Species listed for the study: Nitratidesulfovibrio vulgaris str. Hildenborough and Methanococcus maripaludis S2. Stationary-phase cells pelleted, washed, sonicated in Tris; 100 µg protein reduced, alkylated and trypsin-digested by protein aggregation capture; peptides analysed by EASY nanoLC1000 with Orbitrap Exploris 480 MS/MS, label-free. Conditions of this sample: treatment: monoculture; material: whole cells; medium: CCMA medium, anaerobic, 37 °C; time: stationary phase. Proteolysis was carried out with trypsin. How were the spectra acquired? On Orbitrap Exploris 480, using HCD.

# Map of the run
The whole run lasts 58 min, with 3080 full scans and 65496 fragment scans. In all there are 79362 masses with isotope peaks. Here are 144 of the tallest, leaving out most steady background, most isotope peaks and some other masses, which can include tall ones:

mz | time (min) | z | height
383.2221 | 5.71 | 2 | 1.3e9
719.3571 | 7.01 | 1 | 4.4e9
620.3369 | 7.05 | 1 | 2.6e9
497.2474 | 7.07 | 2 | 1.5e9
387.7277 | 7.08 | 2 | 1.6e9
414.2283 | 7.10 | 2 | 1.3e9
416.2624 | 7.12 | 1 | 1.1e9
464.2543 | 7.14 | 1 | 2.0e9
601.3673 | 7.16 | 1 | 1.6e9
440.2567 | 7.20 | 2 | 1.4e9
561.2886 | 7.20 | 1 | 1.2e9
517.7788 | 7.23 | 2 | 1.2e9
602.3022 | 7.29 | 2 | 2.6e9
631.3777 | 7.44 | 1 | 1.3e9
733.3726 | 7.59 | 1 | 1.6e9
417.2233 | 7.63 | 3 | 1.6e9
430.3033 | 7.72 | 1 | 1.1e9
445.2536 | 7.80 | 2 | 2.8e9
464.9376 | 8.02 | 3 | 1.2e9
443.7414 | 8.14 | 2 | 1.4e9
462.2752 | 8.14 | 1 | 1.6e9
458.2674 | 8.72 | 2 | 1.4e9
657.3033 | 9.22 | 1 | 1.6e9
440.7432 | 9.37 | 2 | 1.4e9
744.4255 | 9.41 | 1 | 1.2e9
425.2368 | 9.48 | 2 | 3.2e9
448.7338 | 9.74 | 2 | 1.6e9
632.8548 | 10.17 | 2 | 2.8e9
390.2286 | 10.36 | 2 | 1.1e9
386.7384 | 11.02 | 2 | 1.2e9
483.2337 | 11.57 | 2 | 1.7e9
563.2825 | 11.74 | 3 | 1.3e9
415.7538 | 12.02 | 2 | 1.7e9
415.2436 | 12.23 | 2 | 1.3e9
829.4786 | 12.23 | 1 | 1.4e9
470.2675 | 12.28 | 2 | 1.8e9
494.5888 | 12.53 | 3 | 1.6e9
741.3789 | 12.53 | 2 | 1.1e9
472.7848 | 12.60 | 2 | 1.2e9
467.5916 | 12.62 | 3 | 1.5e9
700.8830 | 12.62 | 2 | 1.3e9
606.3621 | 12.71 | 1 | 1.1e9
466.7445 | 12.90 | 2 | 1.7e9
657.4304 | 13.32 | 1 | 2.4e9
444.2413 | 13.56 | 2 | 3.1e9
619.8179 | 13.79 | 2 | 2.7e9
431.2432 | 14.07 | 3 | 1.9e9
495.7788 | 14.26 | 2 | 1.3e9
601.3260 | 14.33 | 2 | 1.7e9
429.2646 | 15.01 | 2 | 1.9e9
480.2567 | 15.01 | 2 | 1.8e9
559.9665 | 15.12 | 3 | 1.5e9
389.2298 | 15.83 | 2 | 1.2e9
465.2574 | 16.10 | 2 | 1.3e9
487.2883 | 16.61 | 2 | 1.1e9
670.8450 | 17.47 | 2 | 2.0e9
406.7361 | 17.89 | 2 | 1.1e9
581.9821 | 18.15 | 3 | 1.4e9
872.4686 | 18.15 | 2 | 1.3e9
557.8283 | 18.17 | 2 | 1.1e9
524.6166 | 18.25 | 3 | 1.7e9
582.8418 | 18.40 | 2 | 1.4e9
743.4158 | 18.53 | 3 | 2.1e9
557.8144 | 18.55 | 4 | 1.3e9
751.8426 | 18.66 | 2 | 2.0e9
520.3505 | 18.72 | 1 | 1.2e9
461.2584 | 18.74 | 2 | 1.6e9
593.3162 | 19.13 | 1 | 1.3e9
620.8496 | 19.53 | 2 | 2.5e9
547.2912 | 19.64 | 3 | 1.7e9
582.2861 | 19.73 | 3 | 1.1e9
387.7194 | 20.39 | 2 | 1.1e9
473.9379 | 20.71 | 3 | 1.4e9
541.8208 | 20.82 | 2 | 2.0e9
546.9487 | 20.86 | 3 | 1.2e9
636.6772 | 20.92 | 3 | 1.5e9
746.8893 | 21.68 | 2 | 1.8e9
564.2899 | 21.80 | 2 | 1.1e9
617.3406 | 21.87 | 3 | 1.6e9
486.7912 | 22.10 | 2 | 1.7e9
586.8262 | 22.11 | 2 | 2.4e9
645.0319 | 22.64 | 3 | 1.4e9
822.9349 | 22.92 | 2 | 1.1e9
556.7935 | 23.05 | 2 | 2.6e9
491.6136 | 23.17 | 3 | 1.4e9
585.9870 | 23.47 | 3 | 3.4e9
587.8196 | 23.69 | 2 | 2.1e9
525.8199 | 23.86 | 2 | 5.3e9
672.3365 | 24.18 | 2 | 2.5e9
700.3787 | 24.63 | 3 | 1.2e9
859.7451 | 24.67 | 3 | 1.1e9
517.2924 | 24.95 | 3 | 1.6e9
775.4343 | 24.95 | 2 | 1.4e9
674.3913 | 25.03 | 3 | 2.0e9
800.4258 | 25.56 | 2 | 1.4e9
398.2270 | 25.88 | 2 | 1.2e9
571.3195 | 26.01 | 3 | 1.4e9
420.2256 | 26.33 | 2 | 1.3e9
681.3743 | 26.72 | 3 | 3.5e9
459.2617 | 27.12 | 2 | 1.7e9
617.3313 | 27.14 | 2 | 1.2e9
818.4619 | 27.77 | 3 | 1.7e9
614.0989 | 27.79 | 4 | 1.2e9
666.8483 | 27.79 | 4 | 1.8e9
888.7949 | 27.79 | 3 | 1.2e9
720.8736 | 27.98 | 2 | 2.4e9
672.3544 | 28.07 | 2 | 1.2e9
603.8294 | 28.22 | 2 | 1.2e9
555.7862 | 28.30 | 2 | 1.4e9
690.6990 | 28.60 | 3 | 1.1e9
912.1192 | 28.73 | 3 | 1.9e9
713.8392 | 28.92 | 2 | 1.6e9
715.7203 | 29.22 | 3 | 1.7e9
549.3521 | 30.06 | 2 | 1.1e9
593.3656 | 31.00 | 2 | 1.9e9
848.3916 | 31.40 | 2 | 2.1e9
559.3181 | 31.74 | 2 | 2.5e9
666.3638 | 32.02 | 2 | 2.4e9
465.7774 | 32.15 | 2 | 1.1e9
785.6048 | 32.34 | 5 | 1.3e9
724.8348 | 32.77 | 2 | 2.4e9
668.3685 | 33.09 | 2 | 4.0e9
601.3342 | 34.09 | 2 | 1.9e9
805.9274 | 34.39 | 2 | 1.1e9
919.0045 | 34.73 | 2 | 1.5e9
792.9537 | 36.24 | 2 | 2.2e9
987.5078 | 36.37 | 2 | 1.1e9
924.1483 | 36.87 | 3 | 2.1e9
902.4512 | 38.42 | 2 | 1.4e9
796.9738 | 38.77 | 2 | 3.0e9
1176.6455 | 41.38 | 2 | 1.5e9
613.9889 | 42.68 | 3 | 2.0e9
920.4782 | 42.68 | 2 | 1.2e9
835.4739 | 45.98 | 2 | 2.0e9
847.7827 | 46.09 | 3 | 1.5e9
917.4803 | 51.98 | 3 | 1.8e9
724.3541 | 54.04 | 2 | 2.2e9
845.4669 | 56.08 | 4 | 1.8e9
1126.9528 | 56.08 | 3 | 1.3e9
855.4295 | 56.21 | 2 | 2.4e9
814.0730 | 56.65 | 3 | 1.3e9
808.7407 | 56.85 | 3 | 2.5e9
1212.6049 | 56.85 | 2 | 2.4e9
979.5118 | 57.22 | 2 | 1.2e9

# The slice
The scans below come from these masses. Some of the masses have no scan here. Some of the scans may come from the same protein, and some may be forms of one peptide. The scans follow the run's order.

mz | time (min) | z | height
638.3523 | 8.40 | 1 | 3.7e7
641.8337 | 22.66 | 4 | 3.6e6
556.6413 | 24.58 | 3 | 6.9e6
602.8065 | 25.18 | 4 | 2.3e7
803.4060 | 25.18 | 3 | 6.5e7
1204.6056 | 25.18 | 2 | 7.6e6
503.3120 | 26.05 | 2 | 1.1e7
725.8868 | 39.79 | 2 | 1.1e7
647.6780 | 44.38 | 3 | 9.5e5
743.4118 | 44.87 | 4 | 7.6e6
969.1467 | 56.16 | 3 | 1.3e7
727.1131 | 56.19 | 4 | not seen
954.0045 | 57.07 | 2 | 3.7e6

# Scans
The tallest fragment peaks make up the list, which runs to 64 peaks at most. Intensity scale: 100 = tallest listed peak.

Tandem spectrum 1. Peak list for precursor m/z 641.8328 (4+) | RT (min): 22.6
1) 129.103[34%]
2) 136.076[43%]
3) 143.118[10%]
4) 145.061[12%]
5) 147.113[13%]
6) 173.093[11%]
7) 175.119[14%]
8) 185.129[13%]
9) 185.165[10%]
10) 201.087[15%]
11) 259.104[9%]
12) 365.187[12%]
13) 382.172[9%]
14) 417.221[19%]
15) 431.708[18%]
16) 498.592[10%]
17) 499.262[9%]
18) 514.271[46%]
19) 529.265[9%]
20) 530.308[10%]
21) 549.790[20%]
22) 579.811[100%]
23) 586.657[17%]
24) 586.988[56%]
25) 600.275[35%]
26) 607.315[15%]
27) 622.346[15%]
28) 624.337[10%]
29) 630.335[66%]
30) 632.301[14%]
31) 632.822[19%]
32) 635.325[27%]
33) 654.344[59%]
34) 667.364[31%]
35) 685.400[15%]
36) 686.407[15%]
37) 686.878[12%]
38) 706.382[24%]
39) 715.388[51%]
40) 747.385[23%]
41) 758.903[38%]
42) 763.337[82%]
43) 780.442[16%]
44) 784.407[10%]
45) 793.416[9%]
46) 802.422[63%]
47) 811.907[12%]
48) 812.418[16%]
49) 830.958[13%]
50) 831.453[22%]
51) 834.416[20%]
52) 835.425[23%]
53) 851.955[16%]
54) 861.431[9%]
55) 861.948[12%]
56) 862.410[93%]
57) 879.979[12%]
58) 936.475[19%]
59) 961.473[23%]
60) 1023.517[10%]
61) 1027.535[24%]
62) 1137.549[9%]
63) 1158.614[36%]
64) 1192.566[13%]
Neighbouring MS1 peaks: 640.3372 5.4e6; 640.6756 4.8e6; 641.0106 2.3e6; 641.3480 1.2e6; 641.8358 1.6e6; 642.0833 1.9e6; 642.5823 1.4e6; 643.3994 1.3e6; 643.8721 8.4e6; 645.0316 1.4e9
Likeliest peptide: RNAEEYVVSSGITPSGHIHIGNAR
Certainty: 99%
Identified fragments: 579.811: y11^2; 862.410: b7; 763.337: b6; 630.335: y12^2; 802.422: y16^2; 715.388: y14^2; 136.076: Imm-Y; 758.903: y15^2; 1158.614: y11; 600.275: b5; 667.364: y6; 706.382: y14-18^2; 961.473: b8; 834.416: a7; 417.221: y4; 431.708: b7^2; 851.955: y17^2; 780.442: y7; 201.087: AE internal; 175.119: y1; 1192.566: b11; 686.878: y13^2; 145.061: SG internal; 173.093: AE-28 internal; 530.308: y5; 382.172: b6^2; 793.416: y16-18^2

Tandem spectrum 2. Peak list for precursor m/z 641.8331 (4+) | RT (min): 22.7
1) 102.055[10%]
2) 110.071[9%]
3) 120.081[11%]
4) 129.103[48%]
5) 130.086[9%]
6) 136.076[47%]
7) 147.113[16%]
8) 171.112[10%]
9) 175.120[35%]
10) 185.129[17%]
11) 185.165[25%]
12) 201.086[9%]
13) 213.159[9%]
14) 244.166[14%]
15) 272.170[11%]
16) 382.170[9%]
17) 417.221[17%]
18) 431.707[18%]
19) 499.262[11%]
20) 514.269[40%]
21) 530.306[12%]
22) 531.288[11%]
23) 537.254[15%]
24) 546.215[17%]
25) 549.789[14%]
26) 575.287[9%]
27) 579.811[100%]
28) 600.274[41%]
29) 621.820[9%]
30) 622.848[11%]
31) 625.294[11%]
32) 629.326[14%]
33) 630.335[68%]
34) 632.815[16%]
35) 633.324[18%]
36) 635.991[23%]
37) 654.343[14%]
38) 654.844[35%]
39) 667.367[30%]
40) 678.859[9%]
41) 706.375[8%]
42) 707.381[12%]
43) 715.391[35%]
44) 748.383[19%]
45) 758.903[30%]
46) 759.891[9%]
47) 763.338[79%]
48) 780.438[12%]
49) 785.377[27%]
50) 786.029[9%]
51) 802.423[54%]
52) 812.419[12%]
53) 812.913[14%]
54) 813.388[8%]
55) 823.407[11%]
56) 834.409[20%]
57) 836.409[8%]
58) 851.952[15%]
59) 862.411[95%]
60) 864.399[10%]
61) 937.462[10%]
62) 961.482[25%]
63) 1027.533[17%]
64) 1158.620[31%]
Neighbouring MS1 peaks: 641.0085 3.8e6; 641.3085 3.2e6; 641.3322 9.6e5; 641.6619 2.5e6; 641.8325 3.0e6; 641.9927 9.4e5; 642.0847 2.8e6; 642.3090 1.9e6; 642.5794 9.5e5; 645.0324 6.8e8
The same precursor as scan 1 and at about the same time. The peaks in common include scan 1's y7, y11, y11^2, y12^2, y14^2, y15^2, y16^2 and y17^2.
Likeliest peptide: RNAEEYVVSSGITPSGHIHIGNAR
Certainty: 99%
Identified fragments: 579.811: y11^2; 862.411: b7; 763.338: b6; 630.335: y12^2; 802.423: y16^2; 136.076: Imm-Y; 600.274: b5; 175.120: y1; 715.391: y14^2; 1158.620: y11; 667.367: y6; 758.903: y15^2; 961.482: b8; 834.409: a7; 431.707: b7^2; 633.324: b18^3; 417.221: y4; 851.952: y17^2; 530.306: y5; 780.438: y7; 531.288: y10^2; 171.112: GI internal; 102.055: Imm-E; 382.170: b6^2; 110.071: Imm-H; 621.820: y12-17^2; 201.086: AE internal; 706.375: y14-18^2

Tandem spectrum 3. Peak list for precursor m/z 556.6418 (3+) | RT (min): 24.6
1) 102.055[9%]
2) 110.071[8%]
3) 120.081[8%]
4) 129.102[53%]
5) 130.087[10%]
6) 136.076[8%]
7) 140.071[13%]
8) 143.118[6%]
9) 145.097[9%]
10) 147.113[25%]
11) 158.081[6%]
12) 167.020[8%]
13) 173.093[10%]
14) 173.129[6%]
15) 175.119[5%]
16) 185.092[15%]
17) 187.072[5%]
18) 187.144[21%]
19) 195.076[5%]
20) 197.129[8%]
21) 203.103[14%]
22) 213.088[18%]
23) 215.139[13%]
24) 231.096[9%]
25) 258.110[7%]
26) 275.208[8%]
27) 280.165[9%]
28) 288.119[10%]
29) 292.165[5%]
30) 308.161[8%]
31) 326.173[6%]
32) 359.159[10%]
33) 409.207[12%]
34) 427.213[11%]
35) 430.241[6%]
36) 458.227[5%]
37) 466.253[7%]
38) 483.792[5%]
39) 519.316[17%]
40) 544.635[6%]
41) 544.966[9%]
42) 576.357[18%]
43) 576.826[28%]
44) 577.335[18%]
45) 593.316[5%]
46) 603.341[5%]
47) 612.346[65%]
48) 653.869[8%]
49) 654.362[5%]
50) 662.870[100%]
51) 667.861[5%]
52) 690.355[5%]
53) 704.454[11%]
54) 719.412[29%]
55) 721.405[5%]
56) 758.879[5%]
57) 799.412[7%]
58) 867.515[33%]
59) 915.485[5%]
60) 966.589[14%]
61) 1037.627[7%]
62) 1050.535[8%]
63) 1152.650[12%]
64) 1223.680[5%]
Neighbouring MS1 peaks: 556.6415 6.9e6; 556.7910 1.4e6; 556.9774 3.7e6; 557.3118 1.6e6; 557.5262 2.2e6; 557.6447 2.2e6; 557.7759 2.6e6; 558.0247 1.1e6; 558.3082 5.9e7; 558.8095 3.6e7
Likeliest peptide: ETLTADAVYKGMLKK
Certainty: 99%
Identified fragments: 662.870: y12^2; 612.346: y11^2; 129.102: y1-18; 867.515: y7; 719.412: y13^2; 576.826: y10^2; 147.113: y1; 187.144: TL-28 internal; 213.088: b2-18; 576.357: y5; 519.316: y9^2; 203.103: a2; 966.589: y8; 215.139: TL internal; 1152.650: y10; 704.454: y6; 427.213: b4-18; 173.093: TA internal; 359.159: TADA internal; 288.119: TAD internal; 130.087: y1-17; 145.097: TA-28 internal; 231.096: b2; 102.055: a1; 280.165: y5-17^2; 275.208: y2; 653.869: y12-18^2; 197.129: TL-18 internal; 136.076: Imm-Y; 258.110: ADA internal; 1037.627: y9; 326.173: b3-18; 654.362: y12-17^2; 1223.680: y11; 603.341: y11-18^2; 187.072: AD internal; 292.165: YK internal; 483.792: y8^2

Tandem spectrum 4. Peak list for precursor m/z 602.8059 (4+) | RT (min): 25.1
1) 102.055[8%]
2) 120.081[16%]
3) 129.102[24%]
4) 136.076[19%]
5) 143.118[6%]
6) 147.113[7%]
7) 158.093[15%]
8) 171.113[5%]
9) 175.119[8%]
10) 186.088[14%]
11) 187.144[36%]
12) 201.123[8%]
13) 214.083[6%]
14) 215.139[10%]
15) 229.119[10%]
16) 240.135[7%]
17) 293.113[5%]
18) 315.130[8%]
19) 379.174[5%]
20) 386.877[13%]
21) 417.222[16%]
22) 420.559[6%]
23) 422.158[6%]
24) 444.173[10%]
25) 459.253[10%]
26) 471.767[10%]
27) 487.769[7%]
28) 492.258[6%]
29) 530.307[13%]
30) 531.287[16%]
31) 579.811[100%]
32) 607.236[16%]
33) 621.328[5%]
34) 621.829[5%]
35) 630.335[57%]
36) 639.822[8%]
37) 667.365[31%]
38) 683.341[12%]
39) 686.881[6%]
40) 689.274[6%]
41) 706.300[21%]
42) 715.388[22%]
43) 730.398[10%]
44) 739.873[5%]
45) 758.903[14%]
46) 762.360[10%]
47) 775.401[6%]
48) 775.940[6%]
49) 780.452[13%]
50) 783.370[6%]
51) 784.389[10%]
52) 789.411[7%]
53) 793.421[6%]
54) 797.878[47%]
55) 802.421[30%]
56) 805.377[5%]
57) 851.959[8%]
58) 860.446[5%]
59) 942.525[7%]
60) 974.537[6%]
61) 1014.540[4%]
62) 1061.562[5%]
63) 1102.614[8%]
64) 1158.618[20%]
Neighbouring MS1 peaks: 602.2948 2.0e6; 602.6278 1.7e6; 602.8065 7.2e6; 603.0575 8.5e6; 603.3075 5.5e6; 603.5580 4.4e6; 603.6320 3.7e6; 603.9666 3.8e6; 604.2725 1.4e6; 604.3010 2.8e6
Relative to scan 1, this peptide measures about 156.11 Da lighter. Recurring here: that scan's y11, y11^2, y12^2, y13^2, y14^2, y15^2, y16^2 and y17^2. Moved by the same mass: that scan's b5 to 444.173 (b4 here), b6 to 607.236 (b5 here), b7 to 706.300 (b6 here), b8 to 805.377 (b7 here).
Likeliest peptide: NAEEYVVSSGITPSGHIHIGNAR
Certainty: 99%
Identified fragments: 579.811: y11^2; 630.335: y12^2; 187.144: IT-28 internal; 667.365: y6; 802.421: y16^2; 715.388: y14^2; 706.300: b6; 1158.618: y11; 136.076: Imm-Y; 417.222: y4; 607.236: b5; 531.287: y10^2; 158.093: a2; 186.088: b2; 758.903: y15^2; 780.452: y7; 530.307: y5; 386.877: y11^3; 215.139: IT internal; 459.253: y8^2; 444.173: b4; 315.130: b3; 851.959: y17^2; 102.055: Imm-E; 175.119: y1; 487.769: y9^2; 143.118: GI-28 internal; 793.421: y16-18^2; 974.537: y9; 686.881: y13^2; 689.274: b6-17; 492.258: PSGHI internal; 422.158: EEY internal; 420.559: y12^3; 379.174: PSGH internal; 1061.562: y10; 621.829: y12-18^2 isotope; 805.377: b7; 171.113: GI internal; 621.328: y12-18^2; 293.113: EY internal

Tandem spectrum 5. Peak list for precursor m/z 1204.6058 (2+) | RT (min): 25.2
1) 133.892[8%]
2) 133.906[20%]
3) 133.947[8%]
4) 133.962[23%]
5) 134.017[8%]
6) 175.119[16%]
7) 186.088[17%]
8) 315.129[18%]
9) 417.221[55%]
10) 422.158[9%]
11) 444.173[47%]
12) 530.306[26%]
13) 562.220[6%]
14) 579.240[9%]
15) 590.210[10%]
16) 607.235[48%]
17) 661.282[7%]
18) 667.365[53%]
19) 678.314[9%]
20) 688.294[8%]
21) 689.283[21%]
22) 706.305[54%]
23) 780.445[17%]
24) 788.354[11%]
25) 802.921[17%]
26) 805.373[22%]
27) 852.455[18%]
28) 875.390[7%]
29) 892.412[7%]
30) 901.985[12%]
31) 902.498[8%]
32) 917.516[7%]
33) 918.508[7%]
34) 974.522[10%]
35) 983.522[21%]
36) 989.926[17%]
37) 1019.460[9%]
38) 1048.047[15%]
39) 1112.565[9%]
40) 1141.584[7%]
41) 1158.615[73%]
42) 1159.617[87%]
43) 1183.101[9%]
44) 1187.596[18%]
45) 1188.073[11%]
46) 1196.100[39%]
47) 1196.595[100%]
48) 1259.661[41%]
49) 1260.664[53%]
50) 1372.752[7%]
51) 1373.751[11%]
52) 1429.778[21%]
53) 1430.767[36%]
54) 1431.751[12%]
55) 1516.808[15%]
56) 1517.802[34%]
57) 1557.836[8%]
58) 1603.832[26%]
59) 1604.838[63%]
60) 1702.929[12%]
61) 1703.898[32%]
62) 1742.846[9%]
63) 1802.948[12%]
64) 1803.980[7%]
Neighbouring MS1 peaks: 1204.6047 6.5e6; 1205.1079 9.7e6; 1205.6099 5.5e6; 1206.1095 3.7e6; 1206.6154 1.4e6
The same neutral mass as scan 4, in a different charge state and at about the same time. Shared peaks include scan 4's b7, y1, y4, y5, y6, y7, y9 and y11.
Likeliest peptide: NAEEYVVSSGITPSGHIHIGNAR
Certainty: 99%
Identified fragments: 1196.595: precursor-17^2 isotope; 1159.617: y11 isotope; 1158.615: y11; 417.221: y4; 706.305: b6; 667.365: y6; 1260.664: y12 isotope; 607.235: b5; 444.173: b4; 1259.661: y12; 1196.100: precursor-17^2; 1603.832: y16; 530.306: y5; 805.373: b7; 689.283: b6-17; 1429.778: y14; 315.129: b3; 780.445: y7; 186.088: b2; 175.119: y1; 1516.808: y15; 1373.751: y13 isotope; 788.354: b7-17; 974.522: y9; 590.210: b5-17; 422.158: EEY internal; 579.240: a5; 678.314: a6; 688.294: b6-18; 1141.584: y11-17; 1372.752: y13; 892.412: b8; 917.516: y8; 875.390: b8-17

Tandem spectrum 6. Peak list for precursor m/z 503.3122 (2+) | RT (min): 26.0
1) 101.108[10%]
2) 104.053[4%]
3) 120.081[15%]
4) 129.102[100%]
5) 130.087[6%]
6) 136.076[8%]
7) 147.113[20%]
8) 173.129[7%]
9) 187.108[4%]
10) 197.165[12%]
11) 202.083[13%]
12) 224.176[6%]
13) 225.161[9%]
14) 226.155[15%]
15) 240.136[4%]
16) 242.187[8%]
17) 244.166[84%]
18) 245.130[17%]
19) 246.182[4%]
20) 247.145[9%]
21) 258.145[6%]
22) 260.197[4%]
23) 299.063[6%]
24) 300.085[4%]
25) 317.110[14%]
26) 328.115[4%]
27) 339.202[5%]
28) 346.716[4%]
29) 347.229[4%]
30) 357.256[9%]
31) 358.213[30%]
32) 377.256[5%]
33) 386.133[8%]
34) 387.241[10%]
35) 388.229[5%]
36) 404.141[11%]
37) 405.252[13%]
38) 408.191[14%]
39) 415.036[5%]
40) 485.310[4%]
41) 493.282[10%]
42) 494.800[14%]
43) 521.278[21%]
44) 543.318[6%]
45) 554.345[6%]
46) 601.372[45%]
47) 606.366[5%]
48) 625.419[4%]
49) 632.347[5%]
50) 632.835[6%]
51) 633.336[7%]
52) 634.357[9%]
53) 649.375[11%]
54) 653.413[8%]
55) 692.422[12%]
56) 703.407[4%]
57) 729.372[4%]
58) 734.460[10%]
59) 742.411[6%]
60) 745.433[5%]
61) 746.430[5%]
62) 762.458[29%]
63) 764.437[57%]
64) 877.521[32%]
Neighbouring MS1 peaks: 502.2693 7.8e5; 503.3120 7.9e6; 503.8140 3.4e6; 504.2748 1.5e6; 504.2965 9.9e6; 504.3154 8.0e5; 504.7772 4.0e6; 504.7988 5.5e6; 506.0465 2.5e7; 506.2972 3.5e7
Likeliest peptide: KLYPFLPK
Certainty: 99%
Identified fragments: 129.102: y1-18; 244.166: y2; 764.437: y6; 601.372: y5; 877.521: y7; 358.213: PFL internal; 762.458: b6; 521.278: LYPF internal; 147.113: y1; 245.130: PF internal; 120.081: Imm-F; 226.155: y2-18; 494.800: precursor-17^2; 408.191: YPF internal; 405.252: b3; 649.375: b5; 734.460: a6; 101.108: a1; 387.241: b3-18; 225.161: b2-17; 136.076: Imm-Y; 242.187: b2; 130.087: y1-17; 224.176: b2-18; 632.347: b5-17; 388.229: b3-17; 377.256: a3; 745.433: b6-17

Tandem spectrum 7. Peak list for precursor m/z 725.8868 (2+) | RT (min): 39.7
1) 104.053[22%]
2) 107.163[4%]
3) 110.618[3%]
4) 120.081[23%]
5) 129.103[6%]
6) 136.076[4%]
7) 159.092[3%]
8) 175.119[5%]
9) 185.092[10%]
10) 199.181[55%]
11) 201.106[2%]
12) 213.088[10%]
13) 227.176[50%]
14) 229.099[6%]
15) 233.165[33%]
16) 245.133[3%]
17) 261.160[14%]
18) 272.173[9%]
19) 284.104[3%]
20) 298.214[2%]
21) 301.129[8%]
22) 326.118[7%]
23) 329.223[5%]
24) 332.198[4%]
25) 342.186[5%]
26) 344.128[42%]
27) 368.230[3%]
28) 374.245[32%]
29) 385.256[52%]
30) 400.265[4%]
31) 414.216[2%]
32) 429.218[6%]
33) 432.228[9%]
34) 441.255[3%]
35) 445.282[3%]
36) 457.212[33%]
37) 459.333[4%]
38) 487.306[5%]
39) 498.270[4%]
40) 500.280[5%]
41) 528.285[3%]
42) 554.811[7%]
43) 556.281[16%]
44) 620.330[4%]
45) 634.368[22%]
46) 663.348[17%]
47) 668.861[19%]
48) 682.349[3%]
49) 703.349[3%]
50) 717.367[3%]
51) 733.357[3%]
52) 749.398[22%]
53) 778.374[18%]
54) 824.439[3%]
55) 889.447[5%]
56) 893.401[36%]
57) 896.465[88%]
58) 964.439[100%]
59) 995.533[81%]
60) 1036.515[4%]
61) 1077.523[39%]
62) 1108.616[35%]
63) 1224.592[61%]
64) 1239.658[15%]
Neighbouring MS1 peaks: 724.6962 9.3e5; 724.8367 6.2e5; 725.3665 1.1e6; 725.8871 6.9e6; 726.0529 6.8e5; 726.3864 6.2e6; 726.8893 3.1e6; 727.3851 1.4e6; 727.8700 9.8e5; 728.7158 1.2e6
Likeliest peptide: LIFIADDYDPLR
Certainty: 99%
Identified fragments: 964.439: y8; 1224.592: y10; 199.181: a2; 385.256: y3; 227.176: b2; 1077.523: y9; 893.401: y7; 233.165: IF-28 internal; 374.245: b3; 120.081: Imm-F; 778.374: y6; 663.348: y5; 261.160: IF internal; 213.088: DP internal; 185.092: DP-28 internal; 175.119: y1; 500.280: y4; 136.076: Imm-Y; 332.198: FIA internal; 445.282: IFIA internal; 717.367: precursor-17^2; 368.230: y3-17
Likely also present: WNIFGVTAEPMGK/2 at m/z 725.37, with 301.129: b2; 414.216: b3; 432.228: y4; 733.357: y7; 889.447: y9; 1036.515: y10

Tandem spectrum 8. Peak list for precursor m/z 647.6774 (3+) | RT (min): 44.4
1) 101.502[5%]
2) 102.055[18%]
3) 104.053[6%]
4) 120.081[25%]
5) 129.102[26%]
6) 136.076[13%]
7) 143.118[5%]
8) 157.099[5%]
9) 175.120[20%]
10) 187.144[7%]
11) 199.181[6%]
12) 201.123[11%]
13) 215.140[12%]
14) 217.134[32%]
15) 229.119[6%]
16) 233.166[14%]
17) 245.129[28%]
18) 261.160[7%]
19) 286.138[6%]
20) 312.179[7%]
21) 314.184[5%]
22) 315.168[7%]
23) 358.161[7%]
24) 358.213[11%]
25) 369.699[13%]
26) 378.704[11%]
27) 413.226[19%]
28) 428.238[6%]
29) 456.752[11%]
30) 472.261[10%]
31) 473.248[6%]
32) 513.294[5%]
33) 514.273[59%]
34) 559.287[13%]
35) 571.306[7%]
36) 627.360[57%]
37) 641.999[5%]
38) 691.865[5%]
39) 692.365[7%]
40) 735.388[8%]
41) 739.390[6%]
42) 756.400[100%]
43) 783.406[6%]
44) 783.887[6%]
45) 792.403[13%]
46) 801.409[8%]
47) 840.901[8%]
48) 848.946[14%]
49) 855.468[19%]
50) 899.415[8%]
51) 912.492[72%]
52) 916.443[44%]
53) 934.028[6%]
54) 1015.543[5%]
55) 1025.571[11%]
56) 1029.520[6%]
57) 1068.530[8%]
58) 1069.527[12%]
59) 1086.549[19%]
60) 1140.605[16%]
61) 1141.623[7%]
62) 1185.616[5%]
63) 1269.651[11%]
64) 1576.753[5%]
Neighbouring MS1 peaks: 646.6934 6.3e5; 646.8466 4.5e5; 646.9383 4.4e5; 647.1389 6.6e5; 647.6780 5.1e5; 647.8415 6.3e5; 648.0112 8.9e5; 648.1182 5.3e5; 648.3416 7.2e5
Likeliest peptide: PFLNSLEDLGVEITTHR
Certainty: 99%
Identified fragments: 756.400: y6; 912.492: y8; 514.273: y4; 627.360: y5; 916.443: b8; 217.134: a2; 245.129: b2; 129.102: GV-28 internal; 120.081: Imm-F; 175.120: y1; 855.468: y7; 413.226: y3; 1086.549: b10; 102.055: Imm-E; 1140.605: y10; 233.166: FL-28 internal; 848.946: y15^2; 559.287: b5; 792.403: y14^2; 369.699: y6-18^2; 215.140: IT internal; 1069.527: b10-17; 378.704: y6^2; 358.213: b3; 1025.571: y9; 456.752: y8^2; 1269.651: y11; 201.123: SL internal; 472.261: b4; 801.409: b7; 1068.530: b10-18; 899.415: b8-17; 735.388: y13^2; 187.144: IT-28 internal; 261.160: FL internal; 692.365: y12^2 isotope; 315.168: LNS internal; 358.161: LED internal; 312.179: y2; 286.138: DLG internal; 783.887: y14-17^2; 229.119: DL internal; 428.238: y7^2; 1029.520: b9; 783.406: b7-18; 1185.616: b11; 157.099: GV internal; 314.184: y5^2; 691.865: y12^2; 641.999: precursor-17^3; 513.294: y9^2

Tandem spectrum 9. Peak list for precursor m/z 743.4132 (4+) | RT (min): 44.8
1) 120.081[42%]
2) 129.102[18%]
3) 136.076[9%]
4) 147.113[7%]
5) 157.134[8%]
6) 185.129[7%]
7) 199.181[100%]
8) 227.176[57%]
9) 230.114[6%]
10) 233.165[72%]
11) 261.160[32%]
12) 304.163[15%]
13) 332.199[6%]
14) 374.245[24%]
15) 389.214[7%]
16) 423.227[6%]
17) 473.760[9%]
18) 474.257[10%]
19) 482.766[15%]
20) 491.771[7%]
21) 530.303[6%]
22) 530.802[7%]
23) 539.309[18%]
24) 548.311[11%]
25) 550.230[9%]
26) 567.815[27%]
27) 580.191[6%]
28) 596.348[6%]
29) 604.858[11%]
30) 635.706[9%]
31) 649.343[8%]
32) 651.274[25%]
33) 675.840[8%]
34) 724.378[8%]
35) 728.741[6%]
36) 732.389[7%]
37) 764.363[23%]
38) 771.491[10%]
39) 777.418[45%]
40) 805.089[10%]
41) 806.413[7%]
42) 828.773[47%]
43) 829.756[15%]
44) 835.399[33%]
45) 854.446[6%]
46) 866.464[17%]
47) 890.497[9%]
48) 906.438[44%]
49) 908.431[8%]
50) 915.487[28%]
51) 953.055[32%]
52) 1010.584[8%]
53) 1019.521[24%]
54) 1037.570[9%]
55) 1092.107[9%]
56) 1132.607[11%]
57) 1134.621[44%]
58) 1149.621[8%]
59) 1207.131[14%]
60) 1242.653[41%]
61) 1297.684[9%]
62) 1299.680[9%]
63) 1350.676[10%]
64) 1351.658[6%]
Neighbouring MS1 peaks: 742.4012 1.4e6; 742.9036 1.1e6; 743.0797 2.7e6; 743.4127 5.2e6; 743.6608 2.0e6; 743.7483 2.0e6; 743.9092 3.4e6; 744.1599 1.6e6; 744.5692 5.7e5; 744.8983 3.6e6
Likeliest peptide: LIFIADDYDPLRKLYPFLPKEFEK
Certainty: 99%
Identified fragments: 199.181: a2; 233.165: IF-28 internal; 227.176: b2; 828.773: y20^3; 777.418: y6; 1134.621: y9; 120.081: Imm-F; 1242.653: y20^2; 953.055: y15^2; 261.160: IF internal; 915.487: y22^3; 567.815: y9^2; 374.245: b3; 129.102: y1-18; 866.464: y21^3; 1207.131: y19^2; 771.491: PLRKLY internal; 805.089: y19^3; 136.076: Imm-Y; 890.497: y7; 1092.107: y17^2; 1297.684: y10; 1037.570: y8; 635.706: y15^3; 157.134: IA-28 internal; 1149.621: y18^2; 649.343: y10^2; 1010.584: y16^2; 147.113: y1; 185.129: IA internal; 389.214: y6^2; 332.199: FIA internal; 423.227: y3
Likely also present: QIKNPNVSTLLIAAITMDER/3 at m/z 743.08, with 304.163: y2; 550.230: y4; 764.363: y6; 835.399: y7; 906.438: y8; 1019.521: y9; 1132.607: y10

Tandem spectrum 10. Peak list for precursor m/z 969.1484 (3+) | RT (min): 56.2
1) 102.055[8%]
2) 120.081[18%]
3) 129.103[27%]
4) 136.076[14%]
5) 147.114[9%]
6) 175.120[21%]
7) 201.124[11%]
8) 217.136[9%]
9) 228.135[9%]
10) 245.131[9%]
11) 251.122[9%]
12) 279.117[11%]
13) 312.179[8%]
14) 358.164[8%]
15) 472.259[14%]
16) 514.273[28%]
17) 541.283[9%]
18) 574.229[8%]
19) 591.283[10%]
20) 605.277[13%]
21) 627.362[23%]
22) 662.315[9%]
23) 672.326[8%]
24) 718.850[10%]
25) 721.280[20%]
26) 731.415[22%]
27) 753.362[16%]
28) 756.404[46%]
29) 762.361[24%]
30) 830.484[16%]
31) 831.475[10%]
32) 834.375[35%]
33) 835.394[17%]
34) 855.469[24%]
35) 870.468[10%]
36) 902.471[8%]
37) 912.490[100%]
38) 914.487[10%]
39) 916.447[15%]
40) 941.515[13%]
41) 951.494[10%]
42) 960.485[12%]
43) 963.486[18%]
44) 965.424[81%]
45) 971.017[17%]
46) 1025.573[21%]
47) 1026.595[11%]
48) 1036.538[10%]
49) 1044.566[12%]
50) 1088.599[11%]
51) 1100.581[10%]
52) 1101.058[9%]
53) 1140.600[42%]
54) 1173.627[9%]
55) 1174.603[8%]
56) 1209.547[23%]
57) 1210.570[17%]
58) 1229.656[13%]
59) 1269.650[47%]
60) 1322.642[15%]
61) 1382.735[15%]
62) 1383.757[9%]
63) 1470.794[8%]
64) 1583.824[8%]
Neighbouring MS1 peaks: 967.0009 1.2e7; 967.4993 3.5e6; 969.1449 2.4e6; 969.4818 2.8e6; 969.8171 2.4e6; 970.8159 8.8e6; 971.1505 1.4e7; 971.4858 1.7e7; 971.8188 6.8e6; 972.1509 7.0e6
Compared with scan 8, this peptide measures about 964.41 Da heavier. Recurring here: that scan's y4, y5, y6, y7, y8, y9, y10 and y11. Moved by the same mass: scan 8's b2 to 1209.547 (b10 here), b3 to 1322.642 (b11 here).
Likeliest peptide: SYADHFLMPFLNSLEDLGVEITTHR
Certainty: 99%
Identified fragments: 912.490: y8; 965.424: b8; 1269.650: y11; 756.404: y6; 1140.600: y10; 834.375: b7; 514.273: y4; 762.361: b13^2; 855.469: y7; 627.362: y5; 1209.547: b10; 1025.573: y9; 175.120: y1; 721.280: b6; 963.486: precursor-17^3; 120.081: Imm-F; 971.017: y17^2; 753.362: b13-18^2; 1382.735: y12; 1322.642: b11; 472.259: PFLN internal; 136.076: Imm-Y; 605.277: b10^2; 201.124: SL internal; 718.850: b12^2; 1036.538: y18^2; 217.136: PF-28 internal; 245.131: PF internal; 228.135: LN internal; 574.229: b5; 102.055: Imm-E; 358.164: LED internal; 1583.824: y14; 312.179: y2

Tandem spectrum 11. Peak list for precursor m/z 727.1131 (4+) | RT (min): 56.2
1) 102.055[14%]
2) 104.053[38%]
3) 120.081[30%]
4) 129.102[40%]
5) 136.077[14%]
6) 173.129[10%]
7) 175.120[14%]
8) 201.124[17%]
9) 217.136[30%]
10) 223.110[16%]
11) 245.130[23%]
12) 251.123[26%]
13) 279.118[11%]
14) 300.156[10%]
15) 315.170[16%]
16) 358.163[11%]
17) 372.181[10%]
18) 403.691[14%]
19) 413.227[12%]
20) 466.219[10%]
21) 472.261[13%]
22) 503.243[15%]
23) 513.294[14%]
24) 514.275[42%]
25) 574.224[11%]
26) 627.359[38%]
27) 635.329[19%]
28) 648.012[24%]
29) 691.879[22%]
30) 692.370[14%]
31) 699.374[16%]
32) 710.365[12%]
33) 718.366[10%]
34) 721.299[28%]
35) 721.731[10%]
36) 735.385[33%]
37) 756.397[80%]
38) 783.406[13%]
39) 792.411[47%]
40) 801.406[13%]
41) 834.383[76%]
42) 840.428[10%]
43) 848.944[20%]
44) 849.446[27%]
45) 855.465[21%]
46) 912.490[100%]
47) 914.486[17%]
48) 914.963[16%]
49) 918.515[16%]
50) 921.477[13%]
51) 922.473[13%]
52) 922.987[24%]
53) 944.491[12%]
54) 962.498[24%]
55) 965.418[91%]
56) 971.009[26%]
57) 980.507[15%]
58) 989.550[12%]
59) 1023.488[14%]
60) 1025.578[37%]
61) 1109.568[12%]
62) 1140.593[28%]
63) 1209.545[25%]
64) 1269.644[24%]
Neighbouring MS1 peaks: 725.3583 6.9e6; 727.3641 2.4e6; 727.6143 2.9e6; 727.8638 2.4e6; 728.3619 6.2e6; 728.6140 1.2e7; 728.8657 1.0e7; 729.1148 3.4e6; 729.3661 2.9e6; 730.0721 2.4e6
Same neutral mass as scan 10, at another charge and at about the same time. Recurring here: scan 10's y5, y6, y7, y8, y9, y10, y11 and y17^2.
Likeliest peptide: SYADHFLMPFLNSLEDLGVEITTHR
Certainty: 99%
Identified fragments: 912.490: y8; 965.418: b8; 756.397: y6; 834.383: b7; 792.411: y14^2; 514.275: y4; 627.359: y5; 104.053: Imm-M; 1025.578: y9; 735.385: y13^2; 120.081: Imm-F; 217.136: LM-28 internal; 1140.593: y10; 721.299: b6; 849.446: y15^2 isotope; 971.009: y17^2; 1209.545: b10; 962.498: y17-17^2; 1269.644: y11; 245.130: LM internal; 691.879: y12^2; 855.465: y7; 848.944: y15^2; 635.329: y11^2; 201.124: SL internal; 315.170: LNS internal; 223.110: a2; 136.077: Imm-Y; 513.294: y9^2; 102.055: Imm-E; 175.120: y1; 922.473: y16^2; 783.406: y14-18^2; 413.227: y3; 574.224: b5; 358.163: LED internal; 840.428: y15-17^2; 173.129: SL-28 internal

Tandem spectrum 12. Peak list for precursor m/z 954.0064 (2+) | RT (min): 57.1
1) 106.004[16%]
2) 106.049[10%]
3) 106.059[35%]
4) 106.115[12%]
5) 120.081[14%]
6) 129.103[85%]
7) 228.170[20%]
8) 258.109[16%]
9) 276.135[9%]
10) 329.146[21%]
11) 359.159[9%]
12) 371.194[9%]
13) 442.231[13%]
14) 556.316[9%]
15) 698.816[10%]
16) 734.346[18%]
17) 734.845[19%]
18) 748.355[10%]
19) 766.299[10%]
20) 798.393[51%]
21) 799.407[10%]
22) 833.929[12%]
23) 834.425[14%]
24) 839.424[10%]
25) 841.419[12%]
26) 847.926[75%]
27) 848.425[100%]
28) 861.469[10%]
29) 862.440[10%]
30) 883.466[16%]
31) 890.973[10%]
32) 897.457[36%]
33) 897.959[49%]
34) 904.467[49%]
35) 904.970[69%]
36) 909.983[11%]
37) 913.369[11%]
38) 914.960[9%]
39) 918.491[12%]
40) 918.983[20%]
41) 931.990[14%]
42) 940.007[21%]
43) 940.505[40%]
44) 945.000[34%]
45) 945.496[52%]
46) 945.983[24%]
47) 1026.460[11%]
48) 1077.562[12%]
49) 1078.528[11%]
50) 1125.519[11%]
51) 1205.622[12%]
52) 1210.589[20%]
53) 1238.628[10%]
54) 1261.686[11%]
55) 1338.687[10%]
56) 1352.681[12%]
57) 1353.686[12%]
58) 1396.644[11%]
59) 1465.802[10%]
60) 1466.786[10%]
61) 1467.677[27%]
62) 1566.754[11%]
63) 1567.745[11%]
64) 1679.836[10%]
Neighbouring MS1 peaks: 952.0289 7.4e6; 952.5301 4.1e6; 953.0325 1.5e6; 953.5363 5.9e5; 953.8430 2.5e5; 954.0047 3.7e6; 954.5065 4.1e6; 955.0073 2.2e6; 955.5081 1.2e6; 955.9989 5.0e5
Likeliest peptide: GAEAKLIFIADDYDPLR
Certainty: 55%
Identified fragments: 945.496: precursor-17^2; 945.000: precursor-18^2; 329.146: b4; 258.109: b3; 120.081: Imm-F; 556.316: b11-18^2

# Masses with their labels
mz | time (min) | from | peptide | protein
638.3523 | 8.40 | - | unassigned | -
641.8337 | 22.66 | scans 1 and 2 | RNAEEYVVSSGITPSGHIHIGNAR | lysS
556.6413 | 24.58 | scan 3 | ETLTADAVYKGMLKK | lysS
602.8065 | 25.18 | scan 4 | NAEEYVVSSGITPSGHIHIGNAR | lysS
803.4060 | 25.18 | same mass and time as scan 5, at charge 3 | NAEEYVVSSGITPSGHIHIGNAR | lysS
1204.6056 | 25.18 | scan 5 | NAEEYVVSSGITPSGHIHIGNAR | lysS
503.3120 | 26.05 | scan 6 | KLYPFLPK | lysS
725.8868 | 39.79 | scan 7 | LIFIADDYDPLR | lysS
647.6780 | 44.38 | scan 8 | PFLNSLEDLGVEITTHR | lysS
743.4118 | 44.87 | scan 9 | LIFIADDYDPLRKLYPFLPKEFEK | lysS
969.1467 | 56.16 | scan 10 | SYADHFLMPFLNSLEDLGVEITTHR | lysS
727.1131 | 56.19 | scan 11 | SYADHFLMPFLNSLEDLGVEITTHR | lysS
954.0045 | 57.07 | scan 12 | GAEAKLIFIADDYDPLR (uncertain) | lysS, if the peptide is right

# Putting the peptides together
- Scans 1, 2, 3, 4, 5, 6, 7, 8, 9, 10 and 11: 8 peptides of Lysine--tRNA ligase (lysS, P0CW67). These scans cover residues 15-53, 59-82 and 100-124 of its 533 residues. Scan 12 may belong here too.